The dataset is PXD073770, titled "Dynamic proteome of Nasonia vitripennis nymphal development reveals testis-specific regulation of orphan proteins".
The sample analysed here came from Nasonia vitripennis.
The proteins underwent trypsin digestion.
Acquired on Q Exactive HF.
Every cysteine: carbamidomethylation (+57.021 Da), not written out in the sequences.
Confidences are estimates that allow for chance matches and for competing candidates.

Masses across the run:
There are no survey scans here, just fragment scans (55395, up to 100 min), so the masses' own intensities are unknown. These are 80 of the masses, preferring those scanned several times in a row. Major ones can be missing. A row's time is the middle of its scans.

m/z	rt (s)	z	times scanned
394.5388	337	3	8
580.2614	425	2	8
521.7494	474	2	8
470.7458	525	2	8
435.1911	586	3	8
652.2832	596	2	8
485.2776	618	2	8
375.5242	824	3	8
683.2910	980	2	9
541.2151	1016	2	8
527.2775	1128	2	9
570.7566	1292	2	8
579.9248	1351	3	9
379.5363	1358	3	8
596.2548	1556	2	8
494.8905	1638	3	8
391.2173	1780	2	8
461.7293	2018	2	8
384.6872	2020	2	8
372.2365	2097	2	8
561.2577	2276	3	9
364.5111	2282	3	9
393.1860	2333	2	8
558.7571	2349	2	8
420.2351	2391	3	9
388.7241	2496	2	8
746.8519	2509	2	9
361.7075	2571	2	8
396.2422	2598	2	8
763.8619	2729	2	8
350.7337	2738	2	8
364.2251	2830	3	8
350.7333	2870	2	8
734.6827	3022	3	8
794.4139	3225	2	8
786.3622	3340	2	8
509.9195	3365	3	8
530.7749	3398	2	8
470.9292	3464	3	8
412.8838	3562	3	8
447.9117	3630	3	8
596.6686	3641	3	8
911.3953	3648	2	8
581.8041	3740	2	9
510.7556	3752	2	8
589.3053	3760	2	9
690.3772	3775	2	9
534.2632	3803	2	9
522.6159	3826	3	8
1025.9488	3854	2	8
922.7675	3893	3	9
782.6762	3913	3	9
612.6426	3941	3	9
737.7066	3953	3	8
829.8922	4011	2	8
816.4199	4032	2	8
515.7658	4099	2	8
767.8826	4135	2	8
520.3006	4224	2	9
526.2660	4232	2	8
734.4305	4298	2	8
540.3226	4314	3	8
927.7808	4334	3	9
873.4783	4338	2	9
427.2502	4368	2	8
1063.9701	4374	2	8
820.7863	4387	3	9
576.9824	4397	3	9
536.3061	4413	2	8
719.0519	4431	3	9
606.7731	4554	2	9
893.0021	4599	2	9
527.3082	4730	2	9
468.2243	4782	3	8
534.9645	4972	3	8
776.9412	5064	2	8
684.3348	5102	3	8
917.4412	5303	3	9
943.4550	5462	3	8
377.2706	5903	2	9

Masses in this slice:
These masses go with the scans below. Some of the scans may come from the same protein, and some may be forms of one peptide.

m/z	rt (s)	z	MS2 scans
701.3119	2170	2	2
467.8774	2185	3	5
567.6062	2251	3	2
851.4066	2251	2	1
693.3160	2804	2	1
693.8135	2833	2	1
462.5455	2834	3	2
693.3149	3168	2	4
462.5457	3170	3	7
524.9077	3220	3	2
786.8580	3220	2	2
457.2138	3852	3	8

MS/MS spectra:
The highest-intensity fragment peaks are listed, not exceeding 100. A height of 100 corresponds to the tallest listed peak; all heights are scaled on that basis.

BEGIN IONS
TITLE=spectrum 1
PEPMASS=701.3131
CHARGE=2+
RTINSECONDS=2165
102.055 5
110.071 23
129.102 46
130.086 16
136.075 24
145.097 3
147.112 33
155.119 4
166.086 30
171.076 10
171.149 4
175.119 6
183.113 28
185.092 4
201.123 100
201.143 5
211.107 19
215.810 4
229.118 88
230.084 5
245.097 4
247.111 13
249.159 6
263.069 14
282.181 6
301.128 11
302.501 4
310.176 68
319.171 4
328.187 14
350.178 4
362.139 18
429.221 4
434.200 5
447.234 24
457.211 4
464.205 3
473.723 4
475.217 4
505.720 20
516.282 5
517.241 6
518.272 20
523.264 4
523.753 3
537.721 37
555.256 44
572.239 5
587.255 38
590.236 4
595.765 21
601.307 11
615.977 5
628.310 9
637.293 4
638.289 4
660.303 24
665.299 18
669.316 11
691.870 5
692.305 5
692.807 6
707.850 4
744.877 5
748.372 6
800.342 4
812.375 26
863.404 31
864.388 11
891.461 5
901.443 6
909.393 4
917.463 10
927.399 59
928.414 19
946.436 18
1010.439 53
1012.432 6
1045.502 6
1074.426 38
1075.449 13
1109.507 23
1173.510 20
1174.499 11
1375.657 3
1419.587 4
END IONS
Peak annotations: a1 (102.055) | imm. H (110.071) | y1-H2O (129.102) | y1-NH3 (130.086) | imm. Y (136.075) | y1 (147.112) | a2 (201.123) | b2-H2O (211.107) | b2 (229.118) | int. VM[Oxidation] (247.111) | int. M[Oxidation]D (263.069) | int. HY (301.128) | y2 (310.176) | b3 (328.187) | int. VM[Oxidation]D (362.139) | y3-H2O (429.221) | y3 (447.234) | b4-H2O (457.211) | y7^2 (464.205) | b4 (475.217) | y8-CH4SO^2 (505.720) | y4 (518.272) | y8^2 (537.721) | y9-CH4SO^2 (555.256) | b5-H2O (572.239) | y9^2 (587.255) | y5-CH4SO (601.307) | y5 (665.299) | p-CH4SO^2 (669.316) | p-H2O^2 (692.305) | p-H2O^2 isotope (692.807) | y6-CH4SO (748.372) | y6 (812.375) | y7-CH4SO (863.404) | y7-H2O (909.393) | y7 (927.399) | y8-CH4SO (1010.439) | y8 (1074.426) | y9-CH4SO (1109.507) | y9 (1173.510)
Top candidate: EVVM[Oxidation]DFM[Oxidation]AHYK (very high, 99%)

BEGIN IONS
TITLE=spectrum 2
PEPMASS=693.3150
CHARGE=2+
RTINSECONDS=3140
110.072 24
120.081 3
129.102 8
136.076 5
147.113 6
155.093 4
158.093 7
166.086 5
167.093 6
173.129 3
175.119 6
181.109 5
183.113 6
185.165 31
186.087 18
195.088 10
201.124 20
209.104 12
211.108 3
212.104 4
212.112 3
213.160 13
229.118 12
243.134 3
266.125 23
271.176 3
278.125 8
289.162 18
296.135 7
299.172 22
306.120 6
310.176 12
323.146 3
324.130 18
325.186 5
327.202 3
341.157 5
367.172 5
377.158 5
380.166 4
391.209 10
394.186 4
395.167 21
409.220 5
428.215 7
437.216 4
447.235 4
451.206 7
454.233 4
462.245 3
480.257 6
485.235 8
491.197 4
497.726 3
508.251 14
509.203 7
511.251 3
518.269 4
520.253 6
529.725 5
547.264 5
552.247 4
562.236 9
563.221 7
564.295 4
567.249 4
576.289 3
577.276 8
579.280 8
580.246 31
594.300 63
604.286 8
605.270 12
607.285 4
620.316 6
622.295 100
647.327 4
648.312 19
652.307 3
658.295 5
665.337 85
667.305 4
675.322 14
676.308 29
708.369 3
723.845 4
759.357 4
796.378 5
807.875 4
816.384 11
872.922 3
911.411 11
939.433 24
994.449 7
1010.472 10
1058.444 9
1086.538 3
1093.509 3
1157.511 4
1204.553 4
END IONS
Relative to scan 1, the neutral mass is about 16.00 Da lighter. The peaks in common include that scan's b2, y1, y2, y3 and y4. Moved by the same mass, divided by the ion's charge: scan 1's y6 to 796.378, y7 to 911.411, y8 to 1058.444, y8^2 to 529.725, y9 to 1157.511.
Peak annotations: imm. H (110.072) | imm. F (120.081) | y1-H2O (129.102) | imm. Y (136.076) | y1 (147.113) | a2 (201.124) | b2-H2O (211.108) | b2 (229.118) | y2 (310.176) | y3 (447.235) | y8-CH4SO^2 (497.726) | y4 (518.269) | y8^2 (529.725) | y6 (796.378) | y7 (911.411) | y8-CH4SO (994.449) | y8 (1058.444) | y9-CH4SO (1093.509) | y9 (1157.511)
Top candidate: EVVM[Oxidation]DFMAHYK (high, 85%); none of these (very low, 15%)

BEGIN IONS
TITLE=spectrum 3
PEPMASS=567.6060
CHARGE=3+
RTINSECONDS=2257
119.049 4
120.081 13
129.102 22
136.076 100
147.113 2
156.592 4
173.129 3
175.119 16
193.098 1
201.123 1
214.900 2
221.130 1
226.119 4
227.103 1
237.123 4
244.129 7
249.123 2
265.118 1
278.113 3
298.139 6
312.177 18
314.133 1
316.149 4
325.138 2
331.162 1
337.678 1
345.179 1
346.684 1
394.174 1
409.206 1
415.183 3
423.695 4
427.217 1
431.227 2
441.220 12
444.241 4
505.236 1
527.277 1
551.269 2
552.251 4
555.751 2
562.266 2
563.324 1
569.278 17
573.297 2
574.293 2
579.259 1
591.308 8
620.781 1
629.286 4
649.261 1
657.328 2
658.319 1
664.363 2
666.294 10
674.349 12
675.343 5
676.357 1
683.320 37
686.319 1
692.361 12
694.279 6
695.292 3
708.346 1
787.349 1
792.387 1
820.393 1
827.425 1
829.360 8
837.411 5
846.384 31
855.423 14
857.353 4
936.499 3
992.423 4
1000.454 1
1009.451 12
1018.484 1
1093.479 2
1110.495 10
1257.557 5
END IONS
Peak annotations: imm. F (120.081) | imm. Y (136.076) | y2^2 (156.592) | int. SI-CO (173.129) | y1 (175.119) | int. SI (201.123) | int. FT-CO (221.130) | b2-H2O (226.119) | b2-NH3 (227.103) | int. TY-CO (237.123) | b2 (244.129) | int. FT (249.123) | int. TY (265.118) | int. YN (278.113) | int. DSI-H2O (298.139) | y2 (312.177) | b3-NH3 (314.133) | int. DSI (316.149) | b3 (331.162) | b6-H2O^2 (337.678) | b6^2 (346.684) | y6-NH3^2 (415.183) | y6^2 (423.695) | b4-NH3 (427.217) | y3 (441.220) | b4 (444.241) | y4-H2O (551.269) | y4-NH3 (552.251) | y8^2 (555.751) | y4 (569.278) | b5-H2O (573.297) | b5 (591.308) | y9^2 (629.286) | a6 (664.363) | y5-NH3 (666.294) | b6-H2O (674.349) | y5 (683.320) | b11-H2O^2 (686.319) | b6 (692.361) | a7 (827.425) | y6-NH3 (829.360) | b7-H2O (837.411) | y6 (846.384) | b7 (855.423) | y7-NH3 (992.423) | y7 (1009.451) | b8 (1018.484) | y8 (1110.495) | y9 (1257.557)
Top candidate: KDSIFTYYNQEHR (very high, 99%)

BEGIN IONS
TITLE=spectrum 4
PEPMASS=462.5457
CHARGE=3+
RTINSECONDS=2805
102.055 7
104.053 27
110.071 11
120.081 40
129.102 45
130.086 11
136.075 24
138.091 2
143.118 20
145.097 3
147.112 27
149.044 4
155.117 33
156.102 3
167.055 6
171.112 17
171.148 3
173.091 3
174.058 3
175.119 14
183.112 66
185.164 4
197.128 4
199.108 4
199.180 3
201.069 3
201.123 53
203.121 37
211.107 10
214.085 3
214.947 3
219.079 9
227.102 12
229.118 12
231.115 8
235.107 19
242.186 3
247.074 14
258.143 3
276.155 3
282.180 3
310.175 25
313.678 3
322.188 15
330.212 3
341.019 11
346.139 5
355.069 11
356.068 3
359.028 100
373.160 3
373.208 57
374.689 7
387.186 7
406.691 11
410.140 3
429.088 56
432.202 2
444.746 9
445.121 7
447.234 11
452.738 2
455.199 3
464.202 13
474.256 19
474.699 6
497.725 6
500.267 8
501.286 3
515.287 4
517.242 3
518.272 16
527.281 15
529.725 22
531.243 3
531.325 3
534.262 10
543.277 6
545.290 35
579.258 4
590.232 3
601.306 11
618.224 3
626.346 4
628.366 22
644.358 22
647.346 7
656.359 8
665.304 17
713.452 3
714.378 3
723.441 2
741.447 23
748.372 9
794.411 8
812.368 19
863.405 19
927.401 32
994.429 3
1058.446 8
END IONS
The same neutral mass as scan 2, at another charge, but 6 min earlier. A modification may sit on another residue here, which would move the fragments between the two sites. The peaks in common include that scan's b2, y1, y2, y3, y4, y8 and y8^2.
Peak annotations: a1 (102.055) | imm. M (104.053) | imm. H (110.071) | imm. F (120.081) | y1-H2O (129.102) | y1-NH3 (130.086) | imm. Y (136.075) | y1 (147.112) | a2 (201.123) | b2-H2O (211.107) | b2 (229.118) | y2 (310.175) | y6-CH4SO^2 (374.689) | y6^2 (406.691) | int. DFM[Oxidation] (410.140) | y7-CH4SO^2 (432.202) | y3 (447.234) | y7-H2O^2 (455.199) | y7^2 (464.202) | y8-CH4SO^2 (497.725) | y4 (518.272) | y8^2 (529.725) | y9^2 (579.258) | y5-CH4SO (601.306) | y5 (665.304) | y6-CH4SO (748.372) | y6 (812.368) | y7-CH4SO (863.405) | y7 (927.401) | y8 (1058.446)
Top candidate: EVVMDFM[Oxidation]AHYK (very high, 99%)
Likely also present: IKLDTGLVATPEK, charge 3, m/z 462.27; its peaks: b2 (242.186) | y2 (276.155) | y3 (373.208) | y4 (474.256) | y5 (545.290) | b6 (628.366) | y6 (644.358) | b7 (741.447)

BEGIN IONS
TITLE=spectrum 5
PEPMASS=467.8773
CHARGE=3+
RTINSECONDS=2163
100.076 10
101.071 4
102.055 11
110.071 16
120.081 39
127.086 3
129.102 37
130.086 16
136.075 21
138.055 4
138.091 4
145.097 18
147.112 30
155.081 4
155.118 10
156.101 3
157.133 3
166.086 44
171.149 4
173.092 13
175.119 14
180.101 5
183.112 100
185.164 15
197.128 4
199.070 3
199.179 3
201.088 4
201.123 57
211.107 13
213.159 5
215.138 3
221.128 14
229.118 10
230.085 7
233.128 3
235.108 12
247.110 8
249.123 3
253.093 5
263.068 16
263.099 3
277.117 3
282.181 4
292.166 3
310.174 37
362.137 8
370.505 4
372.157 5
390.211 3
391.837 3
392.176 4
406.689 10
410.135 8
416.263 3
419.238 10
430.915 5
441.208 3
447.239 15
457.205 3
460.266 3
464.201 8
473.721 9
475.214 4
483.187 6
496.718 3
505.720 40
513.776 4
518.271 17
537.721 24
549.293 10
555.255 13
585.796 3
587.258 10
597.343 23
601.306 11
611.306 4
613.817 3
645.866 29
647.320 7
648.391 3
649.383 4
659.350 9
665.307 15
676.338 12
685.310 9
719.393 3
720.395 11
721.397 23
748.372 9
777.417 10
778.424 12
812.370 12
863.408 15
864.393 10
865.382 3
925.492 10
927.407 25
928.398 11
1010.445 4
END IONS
The same neutral mass as scan 1, at another charge and at about the same time. The peaks in common include scan 1's y3, y4, y5, y6, y7, y7^2, y8^2 and y9^2.
Peak annotations: a1 (102.055) | imm. H (110.071) | imm. F (120.081) | y1-H2O (129.102) | y1-NH3 (130.086) | imm. Y (136.075) | y1 (147.112) | a2 (201.123) | b2-H2O (211.107) | b2 (229.118) | y2-H2O (292.166) | y2 (310.174) | int. VM[Oxidation]D (362.137) | y9^3 (391.837) | y9^3 isotope (392.176) | y6^2 (406.689) | int. M[Oxidation]DF (410.135) | y3 (447.239) | b4-H2O (457.205) | y7^2 (464.201) | b4 (475.214) | y8-CH4SO^2 (505.720) | y4 (518.271) | y8^2 (537.721) | y9-CH4SO^2 (555.255) | y9^2 (587.258) | y5-CH4SO (601.306) | y5 (665.307) | y6-CH4SO (748.372) | y6 (812.370) | y7-CH4SO (863.408) | y7 (927.407)
Top candidate: EVVM[Oxidation]DFM[Oxidation]AHYK (very high, 99%)

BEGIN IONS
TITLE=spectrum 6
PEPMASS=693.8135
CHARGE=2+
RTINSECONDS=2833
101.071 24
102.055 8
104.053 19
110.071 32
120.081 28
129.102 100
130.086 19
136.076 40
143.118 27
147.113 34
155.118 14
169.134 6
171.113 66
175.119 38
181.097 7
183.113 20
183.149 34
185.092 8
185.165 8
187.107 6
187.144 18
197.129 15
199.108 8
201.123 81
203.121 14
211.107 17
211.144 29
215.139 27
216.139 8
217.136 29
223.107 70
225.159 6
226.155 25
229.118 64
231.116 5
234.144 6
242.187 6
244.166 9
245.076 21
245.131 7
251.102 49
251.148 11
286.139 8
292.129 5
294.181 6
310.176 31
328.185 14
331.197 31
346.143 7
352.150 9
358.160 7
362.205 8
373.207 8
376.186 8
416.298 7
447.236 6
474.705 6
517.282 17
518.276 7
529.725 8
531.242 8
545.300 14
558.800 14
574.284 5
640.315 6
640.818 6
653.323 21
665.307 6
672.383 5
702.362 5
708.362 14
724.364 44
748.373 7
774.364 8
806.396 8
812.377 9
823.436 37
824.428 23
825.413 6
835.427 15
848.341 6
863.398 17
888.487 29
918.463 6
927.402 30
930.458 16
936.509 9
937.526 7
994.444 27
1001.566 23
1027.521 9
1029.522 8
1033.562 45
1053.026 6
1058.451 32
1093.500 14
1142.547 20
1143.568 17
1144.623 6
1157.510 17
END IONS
Peak annotations: a1 (102.055) | imm. M (104.053) | imm. H (110.071) | imm. F (120.081) | y1-H2O (129.102) | y1-NH3 (130.086) | imm. Y (136.076) | y1 (147.113) | a2 (201.123) | b2-H2O (211.107) | b2 (229.118) | y2 (310.176) | b3 (328.185) | int. VMD (346.143) | y3 (447.236) | y4 (518.276) | y8^2 (529.725) | y5 (665.307) | y6-CH4SO (748.373) | y6 (812.377) | y7-CH4SO (863.398) | y7 (927.402) | y8-CH4SO (994.444) | y8 (1058.451) | y9 (1157.510)
Top candidate: EVVMDFM[Oxidation]AHYK selected as M+1 (very high, 99%)

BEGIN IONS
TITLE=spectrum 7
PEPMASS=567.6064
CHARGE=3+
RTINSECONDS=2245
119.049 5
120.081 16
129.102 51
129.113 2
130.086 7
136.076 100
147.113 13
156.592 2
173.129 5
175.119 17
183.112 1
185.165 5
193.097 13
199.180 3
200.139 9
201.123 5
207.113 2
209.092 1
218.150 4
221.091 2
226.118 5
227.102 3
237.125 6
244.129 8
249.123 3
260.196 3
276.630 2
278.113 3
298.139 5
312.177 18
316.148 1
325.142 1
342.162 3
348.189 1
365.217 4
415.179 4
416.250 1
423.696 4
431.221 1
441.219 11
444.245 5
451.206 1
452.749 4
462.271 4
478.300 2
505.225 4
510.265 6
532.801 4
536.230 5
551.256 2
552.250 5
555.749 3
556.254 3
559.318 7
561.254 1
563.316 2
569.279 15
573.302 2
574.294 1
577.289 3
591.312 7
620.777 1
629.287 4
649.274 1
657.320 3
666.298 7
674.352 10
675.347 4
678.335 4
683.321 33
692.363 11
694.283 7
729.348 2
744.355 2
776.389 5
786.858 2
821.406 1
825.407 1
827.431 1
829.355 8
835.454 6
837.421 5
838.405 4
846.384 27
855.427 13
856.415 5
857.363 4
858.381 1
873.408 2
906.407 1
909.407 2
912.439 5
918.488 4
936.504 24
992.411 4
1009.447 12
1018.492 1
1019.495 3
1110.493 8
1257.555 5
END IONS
The same precursor as scan 3 and at about the same time. Shared peaks include scan 3's y5, y6, y6^2, y7, y8, y8^2, y9 and y9^2.
Peak annotations: imm. F (120.081) | imm. R (129.113) | imm. Y (136.076) | y2^2 (156.592) | int. SI-CO (173.129) | y1 (175.119) | int. SI-H2O (183.112) | int. SI (201.123) | b2-H2O (226.118) | b2-NH3 (227.102) | b2 (244.129) | int. FT (249.123) | y4-NH3^2 (276.630) | int. YN (278.113) | int. DSI-H2O (298.139) | y2 (312.177) | int. DSI (316.148) | y5^2 (342.162) | int. SIF (348.189) | y6-NH3^2 (415.179) | a4 (416.250) | y6^2 (423.696) | y3 (441.219) | b4 (444.245) | y7^2 (505.225) | y4-NH3 (552.250) | y8^2 (555.749) | y8^2 isotope (556.254) | a5 (563.316) | y4 (569.279) | b5-H2O (573.302) | b5-NH3 (574.294) | b5 (591.312) | y9-NH3^2 (620.777) | y9^2 (629.287) | y5-NH3 (666.298) | b6-H2O (674.352) | y5 (683.321) | b6 (692.363) | y11^2 (729.348) | y12^2 (786.858) | a7 (827.431) | y6-NH3 (829.355) | b7-H2O (837.421) | b7-NH3 (838.405) | y6 (846.384) | b7 (855.427) | y7-NH3 (992.411) | y7 (1009.447) | b8 (1018.492) | y8 (1110.493) | y9 (1257.555)
Top candidate: KDSIFTYYNQEHR (very high, 99%)

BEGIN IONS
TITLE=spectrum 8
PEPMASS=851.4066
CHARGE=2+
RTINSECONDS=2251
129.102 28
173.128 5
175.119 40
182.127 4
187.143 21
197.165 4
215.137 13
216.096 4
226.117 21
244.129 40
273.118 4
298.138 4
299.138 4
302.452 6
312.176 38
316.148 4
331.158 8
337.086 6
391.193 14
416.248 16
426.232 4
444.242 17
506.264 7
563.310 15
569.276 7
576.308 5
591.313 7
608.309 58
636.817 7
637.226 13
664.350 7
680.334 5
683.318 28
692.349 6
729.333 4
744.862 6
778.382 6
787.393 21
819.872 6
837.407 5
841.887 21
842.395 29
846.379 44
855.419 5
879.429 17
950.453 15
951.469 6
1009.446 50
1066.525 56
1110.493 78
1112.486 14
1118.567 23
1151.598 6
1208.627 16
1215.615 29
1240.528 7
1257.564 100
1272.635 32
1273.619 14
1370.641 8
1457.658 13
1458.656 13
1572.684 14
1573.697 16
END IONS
Peak annotations: y1 (175.119) | b2-H2O (226.117) | b2 (244.129) | int. DSI-H2O (298.138) | y2 (312.176) | int. DSI (316.148) | b3 (331.158) | a4 (416.248) | b4-H2O (426.232) | b4 (444.242) | y4 (569.276) | b5 (591.313) | y5 (683.318) | b6 (692.349) | y11^2 (729.333) | b7-H2O (837.407) | p-H2O^2 (841.887) | p-NH3^2 (842.395) | y6 (846.379) | b7 (855.419) | y7 (1009.446) | y8 (1110.493) | y9-NH3 (1240.528) | y9 (1257.564) | y10 (1370.641) | y11 (1457.658) | y11 isotope (1458.656) | y12 (1572.684) | y12 isotope (1573.697)
Top candidate: KDSIFTYYNQEHR selected as M+1 (very high, 99%)

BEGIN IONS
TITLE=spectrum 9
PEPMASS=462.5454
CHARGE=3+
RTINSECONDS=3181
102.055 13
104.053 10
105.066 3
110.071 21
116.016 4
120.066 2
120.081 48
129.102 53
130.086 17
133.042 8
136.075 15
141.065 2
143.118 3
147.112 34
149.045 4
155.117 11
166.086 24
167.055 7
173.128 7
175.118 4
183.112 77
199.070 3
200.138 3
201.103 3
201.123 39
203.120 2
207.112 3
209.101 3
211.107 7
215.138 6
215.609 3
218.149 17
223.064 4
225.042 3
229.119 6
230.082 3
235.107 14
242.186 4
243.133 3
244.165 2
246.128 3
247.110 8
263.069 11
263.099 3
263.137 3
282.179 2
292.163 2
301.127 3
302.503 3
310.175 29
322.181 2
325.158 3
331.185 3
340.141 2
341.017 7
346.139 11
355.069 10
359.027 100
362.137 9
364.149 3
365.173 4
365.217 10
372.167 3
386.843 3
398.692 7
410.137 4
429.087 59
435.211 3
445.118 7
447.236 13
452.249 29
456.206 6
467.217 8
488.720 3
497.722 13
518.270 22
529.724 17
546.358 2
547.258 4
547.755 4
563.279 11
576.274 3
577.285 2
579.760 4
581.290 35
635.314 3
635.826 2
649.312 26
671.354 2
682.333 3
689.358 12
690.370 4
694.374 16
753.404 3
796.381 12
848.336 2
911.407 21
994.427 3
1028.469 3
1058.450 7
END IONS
Same precursor as scan 4, but 6 min later. A modification may sit on another residue here, which would move the fragments between the two sites. The peaks in common include that scan's b2, y1, y2, y3, y4, y8 and y8^2.
Peak annotations: a1 (102.055) | imm. M (104.053) | imm. H (110.071) | imm. F (120.081) | y1-H2O (129.102) | y1-NH3 (130.086) | imm. Y (136.075) | y1 (147.112) | a2 (201.123) | b2-H2O (211.107) | y3-NH3^2 (215.609) | b2 (229.119) | y2-H2O (292.163) | y2 (310.175) | y5^2 (325.158) | int. MAH (340.141) | int. VM[Oxidation]D (362.137) | int. AHY (372.167) | y6^2 (398.692) | int. M[Oxidation]DF (410.137) | y3 (447.236) | y7^2 (456.206) | y8-CH4SO^2 (497.722) | y4 (518.270) | y8^2 (529.724) | y5 (649.312) | y6 (796.381) | y7 (911.407) | y8 (1058.450)
Top candidate: EVVM[Oxidation]DFMAHYK (very high, 99%)

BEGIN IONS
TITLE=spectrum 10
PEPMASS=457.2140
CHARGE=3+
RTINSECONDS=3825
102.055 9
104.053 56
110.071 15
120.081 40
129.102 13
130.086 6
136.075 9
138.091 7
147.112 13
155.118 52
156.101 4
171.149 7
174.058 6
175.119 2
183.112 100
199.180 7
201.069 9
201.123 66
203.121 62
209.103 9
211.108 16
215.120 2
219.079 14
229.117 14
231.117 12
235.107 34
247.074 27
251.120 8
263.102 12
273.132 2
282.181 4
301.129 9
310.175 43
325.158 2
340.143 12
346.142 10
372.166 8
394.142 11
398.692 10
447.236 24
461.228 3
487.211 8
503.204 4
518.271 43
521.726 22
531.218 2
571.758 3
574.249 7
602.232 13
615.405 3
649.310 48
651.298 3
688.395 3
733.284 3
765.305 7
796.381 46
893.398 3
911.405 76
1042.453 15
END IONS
Relative to scan 9, the neutral mass is about 15.99 Da lighter. Recurring here: scan 9's y2, y3, y4, y5, y5^2, y6, y6^2 and y7. Moved by the same mass, divided by the ion's charge: scan 9's y8 to 1042.453, y8^2 to 521.726.
Peak annotations: a1 (102.055) | imm. M (104.053) | imm. H (110.071) | imm. F (120.081) | y1-H2O (129.102) | y1-NH3 (130.086) | imm. Y (136.075) | y1 (147.112) | a2 (201.123) | int. VM-CO (203.121) | int. AH (209.103) | b2-H2O (211.108) | int. MD-CO (219.079) | b2 (229.117) | int. VM (231.117) | int. DF-CO (235.107) | int. MD (247.074) | int. DF (263.102) | int. HY-CO (273.132) | int. HY (301.129) | y2 (310.175) | y5^2 (325.158) | int. MAH (340.143) | int. VMD (346.142) | int. AHY (372.166) | int. MDF (394.142) | y6^2 (398.692) | y3 (447.236) | int. FMAH (487.211) | int. MAHY (503.204) | y4 (518.271) | y8^2 (521.726) | b5 (574.249) | y5 (649.310) | y6 (796.381) | y7-H2O (893.398) | y7 (911.405) | y8 (1042.453)
Top candidate: EVVMDFMAHYK (very high, 99%)

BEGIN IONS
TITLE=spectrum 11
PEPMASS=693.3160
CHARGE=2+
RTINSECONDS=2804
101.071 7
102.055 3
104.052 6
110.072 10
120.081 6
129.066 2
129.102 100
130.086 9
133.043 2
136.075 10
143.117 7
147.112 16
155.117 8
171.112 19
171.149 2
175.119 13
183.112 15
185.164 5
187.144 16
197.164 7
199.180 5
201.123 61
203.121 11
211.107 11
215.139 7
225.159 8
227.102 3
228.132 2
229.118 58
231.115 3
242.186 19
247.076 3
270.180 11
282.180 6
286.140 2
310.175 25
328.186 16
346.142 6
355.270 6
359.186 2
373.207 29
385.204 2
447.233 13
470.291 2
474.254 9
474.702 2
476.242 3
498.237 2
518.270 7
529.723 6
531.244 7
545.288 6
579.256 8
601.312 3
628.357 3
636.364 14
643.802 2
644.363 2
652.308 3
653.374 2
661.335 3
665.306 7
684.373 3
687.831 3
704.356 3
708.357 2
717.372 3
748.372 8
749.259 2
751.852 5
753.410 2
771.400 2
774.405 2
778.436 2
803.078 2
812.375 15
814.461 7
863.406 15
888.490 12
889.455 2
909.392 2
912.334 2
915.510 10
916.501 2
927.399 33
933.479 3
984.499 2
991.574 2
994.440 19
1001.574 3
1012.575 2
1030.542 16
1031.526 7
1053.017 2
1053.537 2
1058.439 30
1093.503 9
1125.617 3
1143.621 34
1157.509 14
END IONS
Same precursor as scan 2, but 6 min earlier. A modification may sit on another residue here, which would move the fragments between the two sites. Shared peaks include that scan's b2, y1, y2, y3, y4, y8, y8^2 and y9.
Peak annotations: a1 (102.055) | imm. M (104.052) | imm. H (110.072) | imm. F (120.081) | y1-H2O (129.102) | y1-NH3 (130.086) | imm. Y (136.075) | y1 (147.112) | a2 (201.123) | b2-H2O (211.107) | b2 (229.118) | y2 (310.175) | b3 (328.186) | int. VMD (346.142) | y3 (447.233) | y4 (518.270) | y8^2 (529.723) | y9^2 (579.256) | y5 (665.306) | y6-CH4SO (748.372) | y6 (812.375) | y7-CH4SO (863.406) | y7-H2O (909.392) | y7 (927.399) | y8-CH4SO (994.440) | y8 (1058.439) | y9-CH4SO (1093.503) | y9 (1157.509)
Top candidate: EVVMDFM[Oxidation]AHYK (very high, 99%)
Likely also present: IKLDTGLVATPEK, charge 2, m/z 692.91; its peaks: b2 (242.186) | b3 (355.270) | y3 (373.207) | y4 (474.254) | y5 (545.288) | y6 (644.363) | y8 (814.461) | y9 (915.510) | y10 (1030.542) | y11 (1143.621)

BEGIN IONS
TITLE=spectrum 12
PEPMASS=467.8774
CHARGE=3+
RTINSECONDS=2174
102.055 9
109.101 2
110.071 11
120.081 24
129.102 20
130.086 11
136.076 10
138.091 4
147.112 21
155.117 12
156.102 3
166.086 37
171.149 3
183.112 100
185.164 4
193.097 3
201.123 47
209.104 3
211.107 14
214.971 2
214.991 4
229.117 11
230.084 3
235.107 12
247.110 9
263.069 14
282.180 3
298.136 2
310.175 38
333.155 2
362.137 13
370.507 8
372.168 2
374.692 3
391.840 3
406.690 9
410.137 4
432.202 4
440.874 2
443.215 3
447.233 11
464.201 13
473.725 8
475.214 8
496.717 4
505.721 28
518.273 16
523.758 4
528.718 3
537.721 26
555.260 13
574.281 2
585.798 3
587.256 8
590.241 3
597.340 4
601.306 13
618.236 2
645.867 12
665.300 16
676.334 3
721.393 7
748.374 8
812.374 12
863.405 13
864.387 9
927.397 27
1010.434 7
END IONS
Same precursor as scan 5 and at about the same time. The peaks in common include that scan's y5, y6, y6^2, y7, y7^2, y8^2, y9^2 and y9^3.
Peak annotations: a1 (102.055) | imm. H (110.071) | imm. F (120.081) | y1-H2O (129.102) | y1-NH3 (130.086) | imm. Y (136.076) | y1 (147.112) | a2 (201.123) | int. AH (209.104) | b2-H2O (211.107) | b2 (229.117) | int. VM[Oxidation] (247.110) | int. M[Oxidation]D (263.069) | y2 (310.175) | y5^2 (333.155) | int. VM[Oxidation]D (362.137) | int. AHY (372.168) | y6-CH4SO^2 (374.692) | y9^3 (391.840) | y6^2 (406.690) | int. M[Oxidation]DF (410.137) | y7-CH4SO^2 (432.202) | y3 (447.233) | y7^2 (464.201) | b4 (475.214) | y8-CH4SO^2 (505.721) | y4 (518.273) | y8-H2O^2 (528.718) | y8^2 (537.721) | y9^2 (587.256) | b5 (590.241) | y5-CH4SO (601.306) | y5 (665.300) | y6-CH4SO (748.374) | y6 (812.374) | y7-CH4SO (863.405) | y7 (927.397) | y8-CH4SO (1010.434)
Top candidate: EVVM[Oxidation]DFM[Oxidation]AHYK (very high, 99%)

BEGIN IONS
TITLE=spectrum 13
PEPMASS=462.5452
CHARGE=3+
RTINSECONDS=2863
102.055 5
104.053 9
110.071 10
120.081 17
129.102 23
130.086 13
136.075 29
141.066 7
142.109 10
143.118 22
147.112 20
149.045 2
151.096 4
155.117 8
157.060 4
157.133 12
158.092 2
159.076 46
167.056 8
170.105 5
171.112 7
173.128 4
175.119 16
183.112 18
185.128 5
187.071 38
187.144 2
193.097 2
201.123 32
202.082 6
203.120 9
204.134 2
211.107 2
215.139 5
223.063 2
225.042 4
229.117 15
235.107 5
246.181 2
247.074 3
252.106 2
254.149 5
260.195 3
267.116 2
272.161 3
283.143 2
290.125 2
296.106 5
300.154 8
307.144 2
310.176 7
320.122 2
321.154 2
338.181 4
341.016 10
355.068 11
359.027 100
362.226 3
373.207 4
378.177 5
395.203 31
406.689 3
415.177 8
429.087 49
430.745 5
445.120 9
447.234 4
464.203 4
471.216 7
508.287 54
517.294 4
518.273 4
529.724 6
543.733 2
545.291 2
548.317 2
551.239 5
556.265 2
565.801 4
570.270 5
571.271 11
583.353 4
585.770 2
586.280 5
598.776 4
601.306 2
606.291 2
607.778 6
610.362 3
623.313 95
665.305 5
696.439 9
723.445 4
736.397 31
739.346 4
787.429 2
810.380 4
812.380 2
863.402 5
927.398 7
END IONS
The same precursor as scan 9, but 5 min earlier. A modification may sit on another residue here, which would move the fragments between the two sites. The peaks in common include that scan's b2, y1, y2, y3, y4 and y8^2.
Peak annotations: a1 (102.055) | imm. M (104.053) | imm. H (110.071) | imm. F (120.081) | y1-H2O (129.102) | y1-NH3 (130.086) | imm. Y (136.075) | y1 (147.112) | a2 (201.123) | b2-H2O (211.107) | b2 (229.117) | y2 (310.176) | y6^2 (406.689) | y3 (447.234) | y7^2 (464.203) | y4 (518.273) | y8^2 (529.724) | y5-CH4SO (601.306) | y5 (665.305) | y6 (812.380) | y7-CH4SO (863.402) | y7 (927.398)
Top candidate: EVVMDFM[Oxidation]AHYK (very high, 99%)
Likely also present: DAIDIGYR, charge 2, m/z 461.74; its peaks: y1 (175.119) | b2 (187.071) | b3 (300.154) | y2 (338.181) | y3 (395.203) | y4 (508.287) | y5 (623.313) | y6 (736.397)

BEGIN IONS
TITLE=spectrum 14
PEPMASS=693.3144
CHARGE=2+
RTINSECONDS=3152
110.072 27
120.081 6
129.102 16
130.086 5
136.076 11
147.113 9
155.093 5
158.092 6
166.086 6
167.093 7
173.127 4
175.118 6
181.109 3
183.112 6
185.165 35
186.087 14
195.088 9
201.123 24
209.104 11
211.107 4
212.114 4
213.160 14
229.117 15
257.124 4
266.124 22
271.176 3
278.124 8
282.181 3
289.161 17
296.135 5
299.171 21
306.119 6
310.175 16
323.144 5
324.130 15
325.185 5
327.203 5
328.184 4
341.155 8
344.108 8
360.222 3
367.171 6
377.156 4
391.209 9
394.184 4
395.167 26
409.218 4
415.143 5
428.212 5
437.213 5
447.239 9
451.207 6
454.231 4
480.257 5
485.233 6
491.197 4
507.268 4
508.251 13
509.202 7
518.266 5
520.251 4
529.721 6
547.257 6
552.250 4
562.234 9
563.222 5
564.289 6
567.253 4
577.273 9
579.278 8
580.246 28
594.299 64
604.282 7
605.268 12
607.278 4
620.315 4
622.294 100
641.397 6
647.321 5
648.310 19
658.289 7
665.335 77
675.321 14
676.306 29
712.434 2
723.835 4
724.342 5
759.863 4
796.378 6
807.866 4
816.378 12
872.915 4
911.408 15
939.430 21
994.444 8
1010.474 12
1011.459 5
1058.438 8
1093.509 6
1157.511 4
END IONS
The same neutral mass as scan 9, at another charge and at about the same time. Shared peaks include that scan's y1, y2, y3, y4, y6, y7, y8 and y8^2.
Peak annotations: imm. H (110.072) | imm. F (120.081) | y1-H2O (129.102) | y1-NH3 (130.086) | imm. Y (136.076) | y1 (147.113) | a2 (201.123) | b2-H2O (211.107) | b2 (229.117) | y2 (310.175) | b3 (328.184) | y3 (447.239) | y4 (518.266) | y8^2 (529.721) | y6 (796.378) | y7 (911.408) | y8-CH4SO (994.444) | y8 (1058.438) | y9-CH4SO (1093.509) | y9 (1157.511)
Top candidate: EVVM[Oxidation]DFMAHYK (very high, 98%)

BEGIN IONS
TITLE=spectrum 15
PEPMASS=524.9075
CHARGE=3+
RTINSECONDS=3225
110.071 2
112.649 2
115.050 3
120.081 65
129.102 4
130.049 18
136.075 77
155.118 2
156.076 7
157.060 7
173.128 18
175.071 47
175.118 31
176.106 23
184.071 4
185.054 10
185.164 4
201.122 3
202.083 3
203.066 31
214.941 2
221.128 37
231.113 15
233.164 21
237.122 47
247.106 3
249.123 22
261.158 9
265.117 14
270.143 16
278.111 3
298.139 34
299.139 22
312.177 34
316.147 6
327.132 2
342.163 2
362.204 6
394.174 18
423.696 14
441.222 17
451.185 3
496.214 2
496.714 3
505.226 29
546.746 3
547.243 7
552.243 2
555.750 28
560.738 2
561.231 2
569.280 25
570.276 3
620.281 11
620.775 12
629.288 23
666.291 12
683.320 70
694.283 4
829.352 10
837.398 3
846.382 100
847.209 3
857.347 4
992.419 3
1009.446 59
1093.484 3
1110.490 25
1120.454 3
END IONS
Compared with scan 3, the neutral mass is about 128.10 Da lighter. Recurring here: scan 3's y4, y5, y6, y6^2, y7, y8, y8^2 and y9^2. Shifted by that mass: that scan's b3 to 203.066 (b2 here), b4 to 316.147 (b3 here).
Peak annotations: imm. H (110.071) | imm. F (120.081) | imm. Y (136.075) | int. SI-CO (173.128) | a2 (175.071) | y1 (175.118) | b2-H2O (185.054) | int. SI (201.122) | b2 (203.066) | int. FT-CO (221.128) | int. FT-H2O (231.113) | int. IF-CO (233.164) | int. TY-CO (237.122) | int. TY-H2O (247.106) | int. FT (249.123) | int. IF (261.158) | int. TY (265.117) | int. YN (278.111) | b3-H2O (298.139) | int. YY-CO (299.139) | y2 (312.177) | b3 (316.147) | int. YY (327.132) | y5^2 (342.163) | int. IFT (362.204) | y6^2 (423.696) | y3 (441.222) | y7-NH3^2 (496.714) | y7^2 (505.226) | y8-H2O^2 (546.746) | y8^2 (555.750) | y4 (569.280) | y9-H2O^2 (620.281) | y9-NH3^2 (620.775) | y9^2 (629.288) | y5-NH3 (666.291) | y5 (683.320) | y6-NH3 (829.352) | y6 (846.382) | y7-NH3 (992.419) | y7 (1009.446) | y8 (1110.490)
Top candidate: DSIFTYYNQEHR (very high, 99%)

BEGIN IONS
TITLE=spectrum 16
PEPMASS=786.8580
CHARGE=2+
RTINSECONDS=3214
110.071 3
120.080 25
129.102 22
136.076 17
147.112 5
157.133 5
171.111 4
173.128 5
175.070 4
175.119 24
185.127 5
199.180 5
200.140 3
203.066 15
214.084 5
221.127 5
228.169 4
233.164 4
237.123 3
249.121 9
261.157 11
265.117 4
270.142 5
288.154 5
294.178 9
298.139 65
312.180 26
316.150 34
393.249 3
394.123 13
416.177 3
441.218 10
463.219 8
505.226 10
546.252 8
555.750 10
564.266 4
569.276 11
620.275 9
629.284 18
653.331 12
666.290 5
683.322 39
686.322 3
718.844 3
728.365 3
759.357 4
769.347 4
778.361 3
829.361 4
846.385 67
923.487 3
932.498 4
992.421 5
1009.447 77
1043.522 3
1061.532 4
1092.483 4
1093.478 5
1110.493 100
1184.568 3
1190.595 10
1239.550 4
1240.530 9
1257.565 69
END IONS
Same neutral mass as scan 15, in a different charge state and at about the same time. Shared peaks include scan 15's y4, y5, y6, y7, y7^2, y8, y8^2 and y9^2.
Peak annotations: imm. H (110.071) | imm. F (120.080) | imm. Y (136.076) | a2 (175.070) | y1 (175.119) | b2 (203.066) | int. FT-CO (221.127) | int. TY-CO (237.123) | int. FT (249.121) | int. TY (265.117) | a3 (288.154) | b3-H2O (298.139) | y2 (312.180) | b3 (316.150) | y3 (441.218) | b4 (463.219) | y7^2 (505.226) | b5-H2O (546.252) | y8^2 (555.750) | b5 (564.266) | y4 (569.276) | y9-H2O^2 (620.275) | y9^2 (629.284) | y5-NH3 (666.290) | y5 (683.322) | y6-NH3 (829.361) | y6 (846.385) | y7-NH3 (992.421) | y7 (1009.447) | y8-H2O (1092.483) | y8-NH3 (1093.478) | y8 (1110.493) | y9-H2O (1239.550) | y9-NH3 (1240.530) | y9 (1257.565)
Top candidate: DSIFTYYNQEHR (very high, 99%)

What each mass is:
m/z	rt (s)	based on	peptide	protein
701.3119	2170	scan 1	EVVM[Oxidation]DFM[Oxidation]AHYK	Uncharacterized protein (A0A7M7TCF4)
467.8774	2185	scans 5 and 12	EVVM[Oxidation]DFM[Oxidation]AHYK	Uncharacterized protein (A0A7M7TCF4)
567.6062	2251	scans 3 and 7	KDSIFTYYNQEHR	Uncharacterized protein (A0A7M7TCF4)
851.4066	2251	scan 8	KDSIFTYYNQEHR selected as M+1	Uncharacterized protein (A0A7M7TCF4)
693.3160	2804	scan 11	EVVMDFM[Oxidation]AHYK	Uncharacterized protein (A0A7M7TCF4)
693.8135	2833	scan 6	EVVMDFM[Oxidation]AHYK selected as M+1	Uncharacterized protein (A0A7M7TCF4)
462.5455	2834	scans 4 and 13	EVVMDFM[Oxidation]AHYK	Uncharacterized protein (A0A7M7TCF4)
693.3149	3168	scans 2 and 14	EVVM[Oxidation]DFMAHYK	Uncharacterized protein (A0A7M7TCF4)
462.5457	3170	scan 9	EVVM[Oxidation]DFMAHYK	Uncharacterized protein (A0A7M7TCF4)
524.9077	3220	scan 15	DSIFTYYNQEHR	Uncharacterized protein (A0A7M7TCF4)
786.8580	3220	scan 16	DSIFTYYNQEHR	Uncharacterized protein (A0A7M7TCF4)
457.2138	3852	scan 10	EVVMDFMAHYK	Uncharacterized protein (A0A7M7TCF4)

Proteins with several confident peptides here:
- Scans 1, 2, 3, 4, 5, 6, 7, 8, 9, 10, 11, 12, 13, 14, 15 and 16: 3 peptides of Uncharacterized protein (A0A7M7TCF4). These scans cover residues 85-95 and 101-113 of its 782 residues.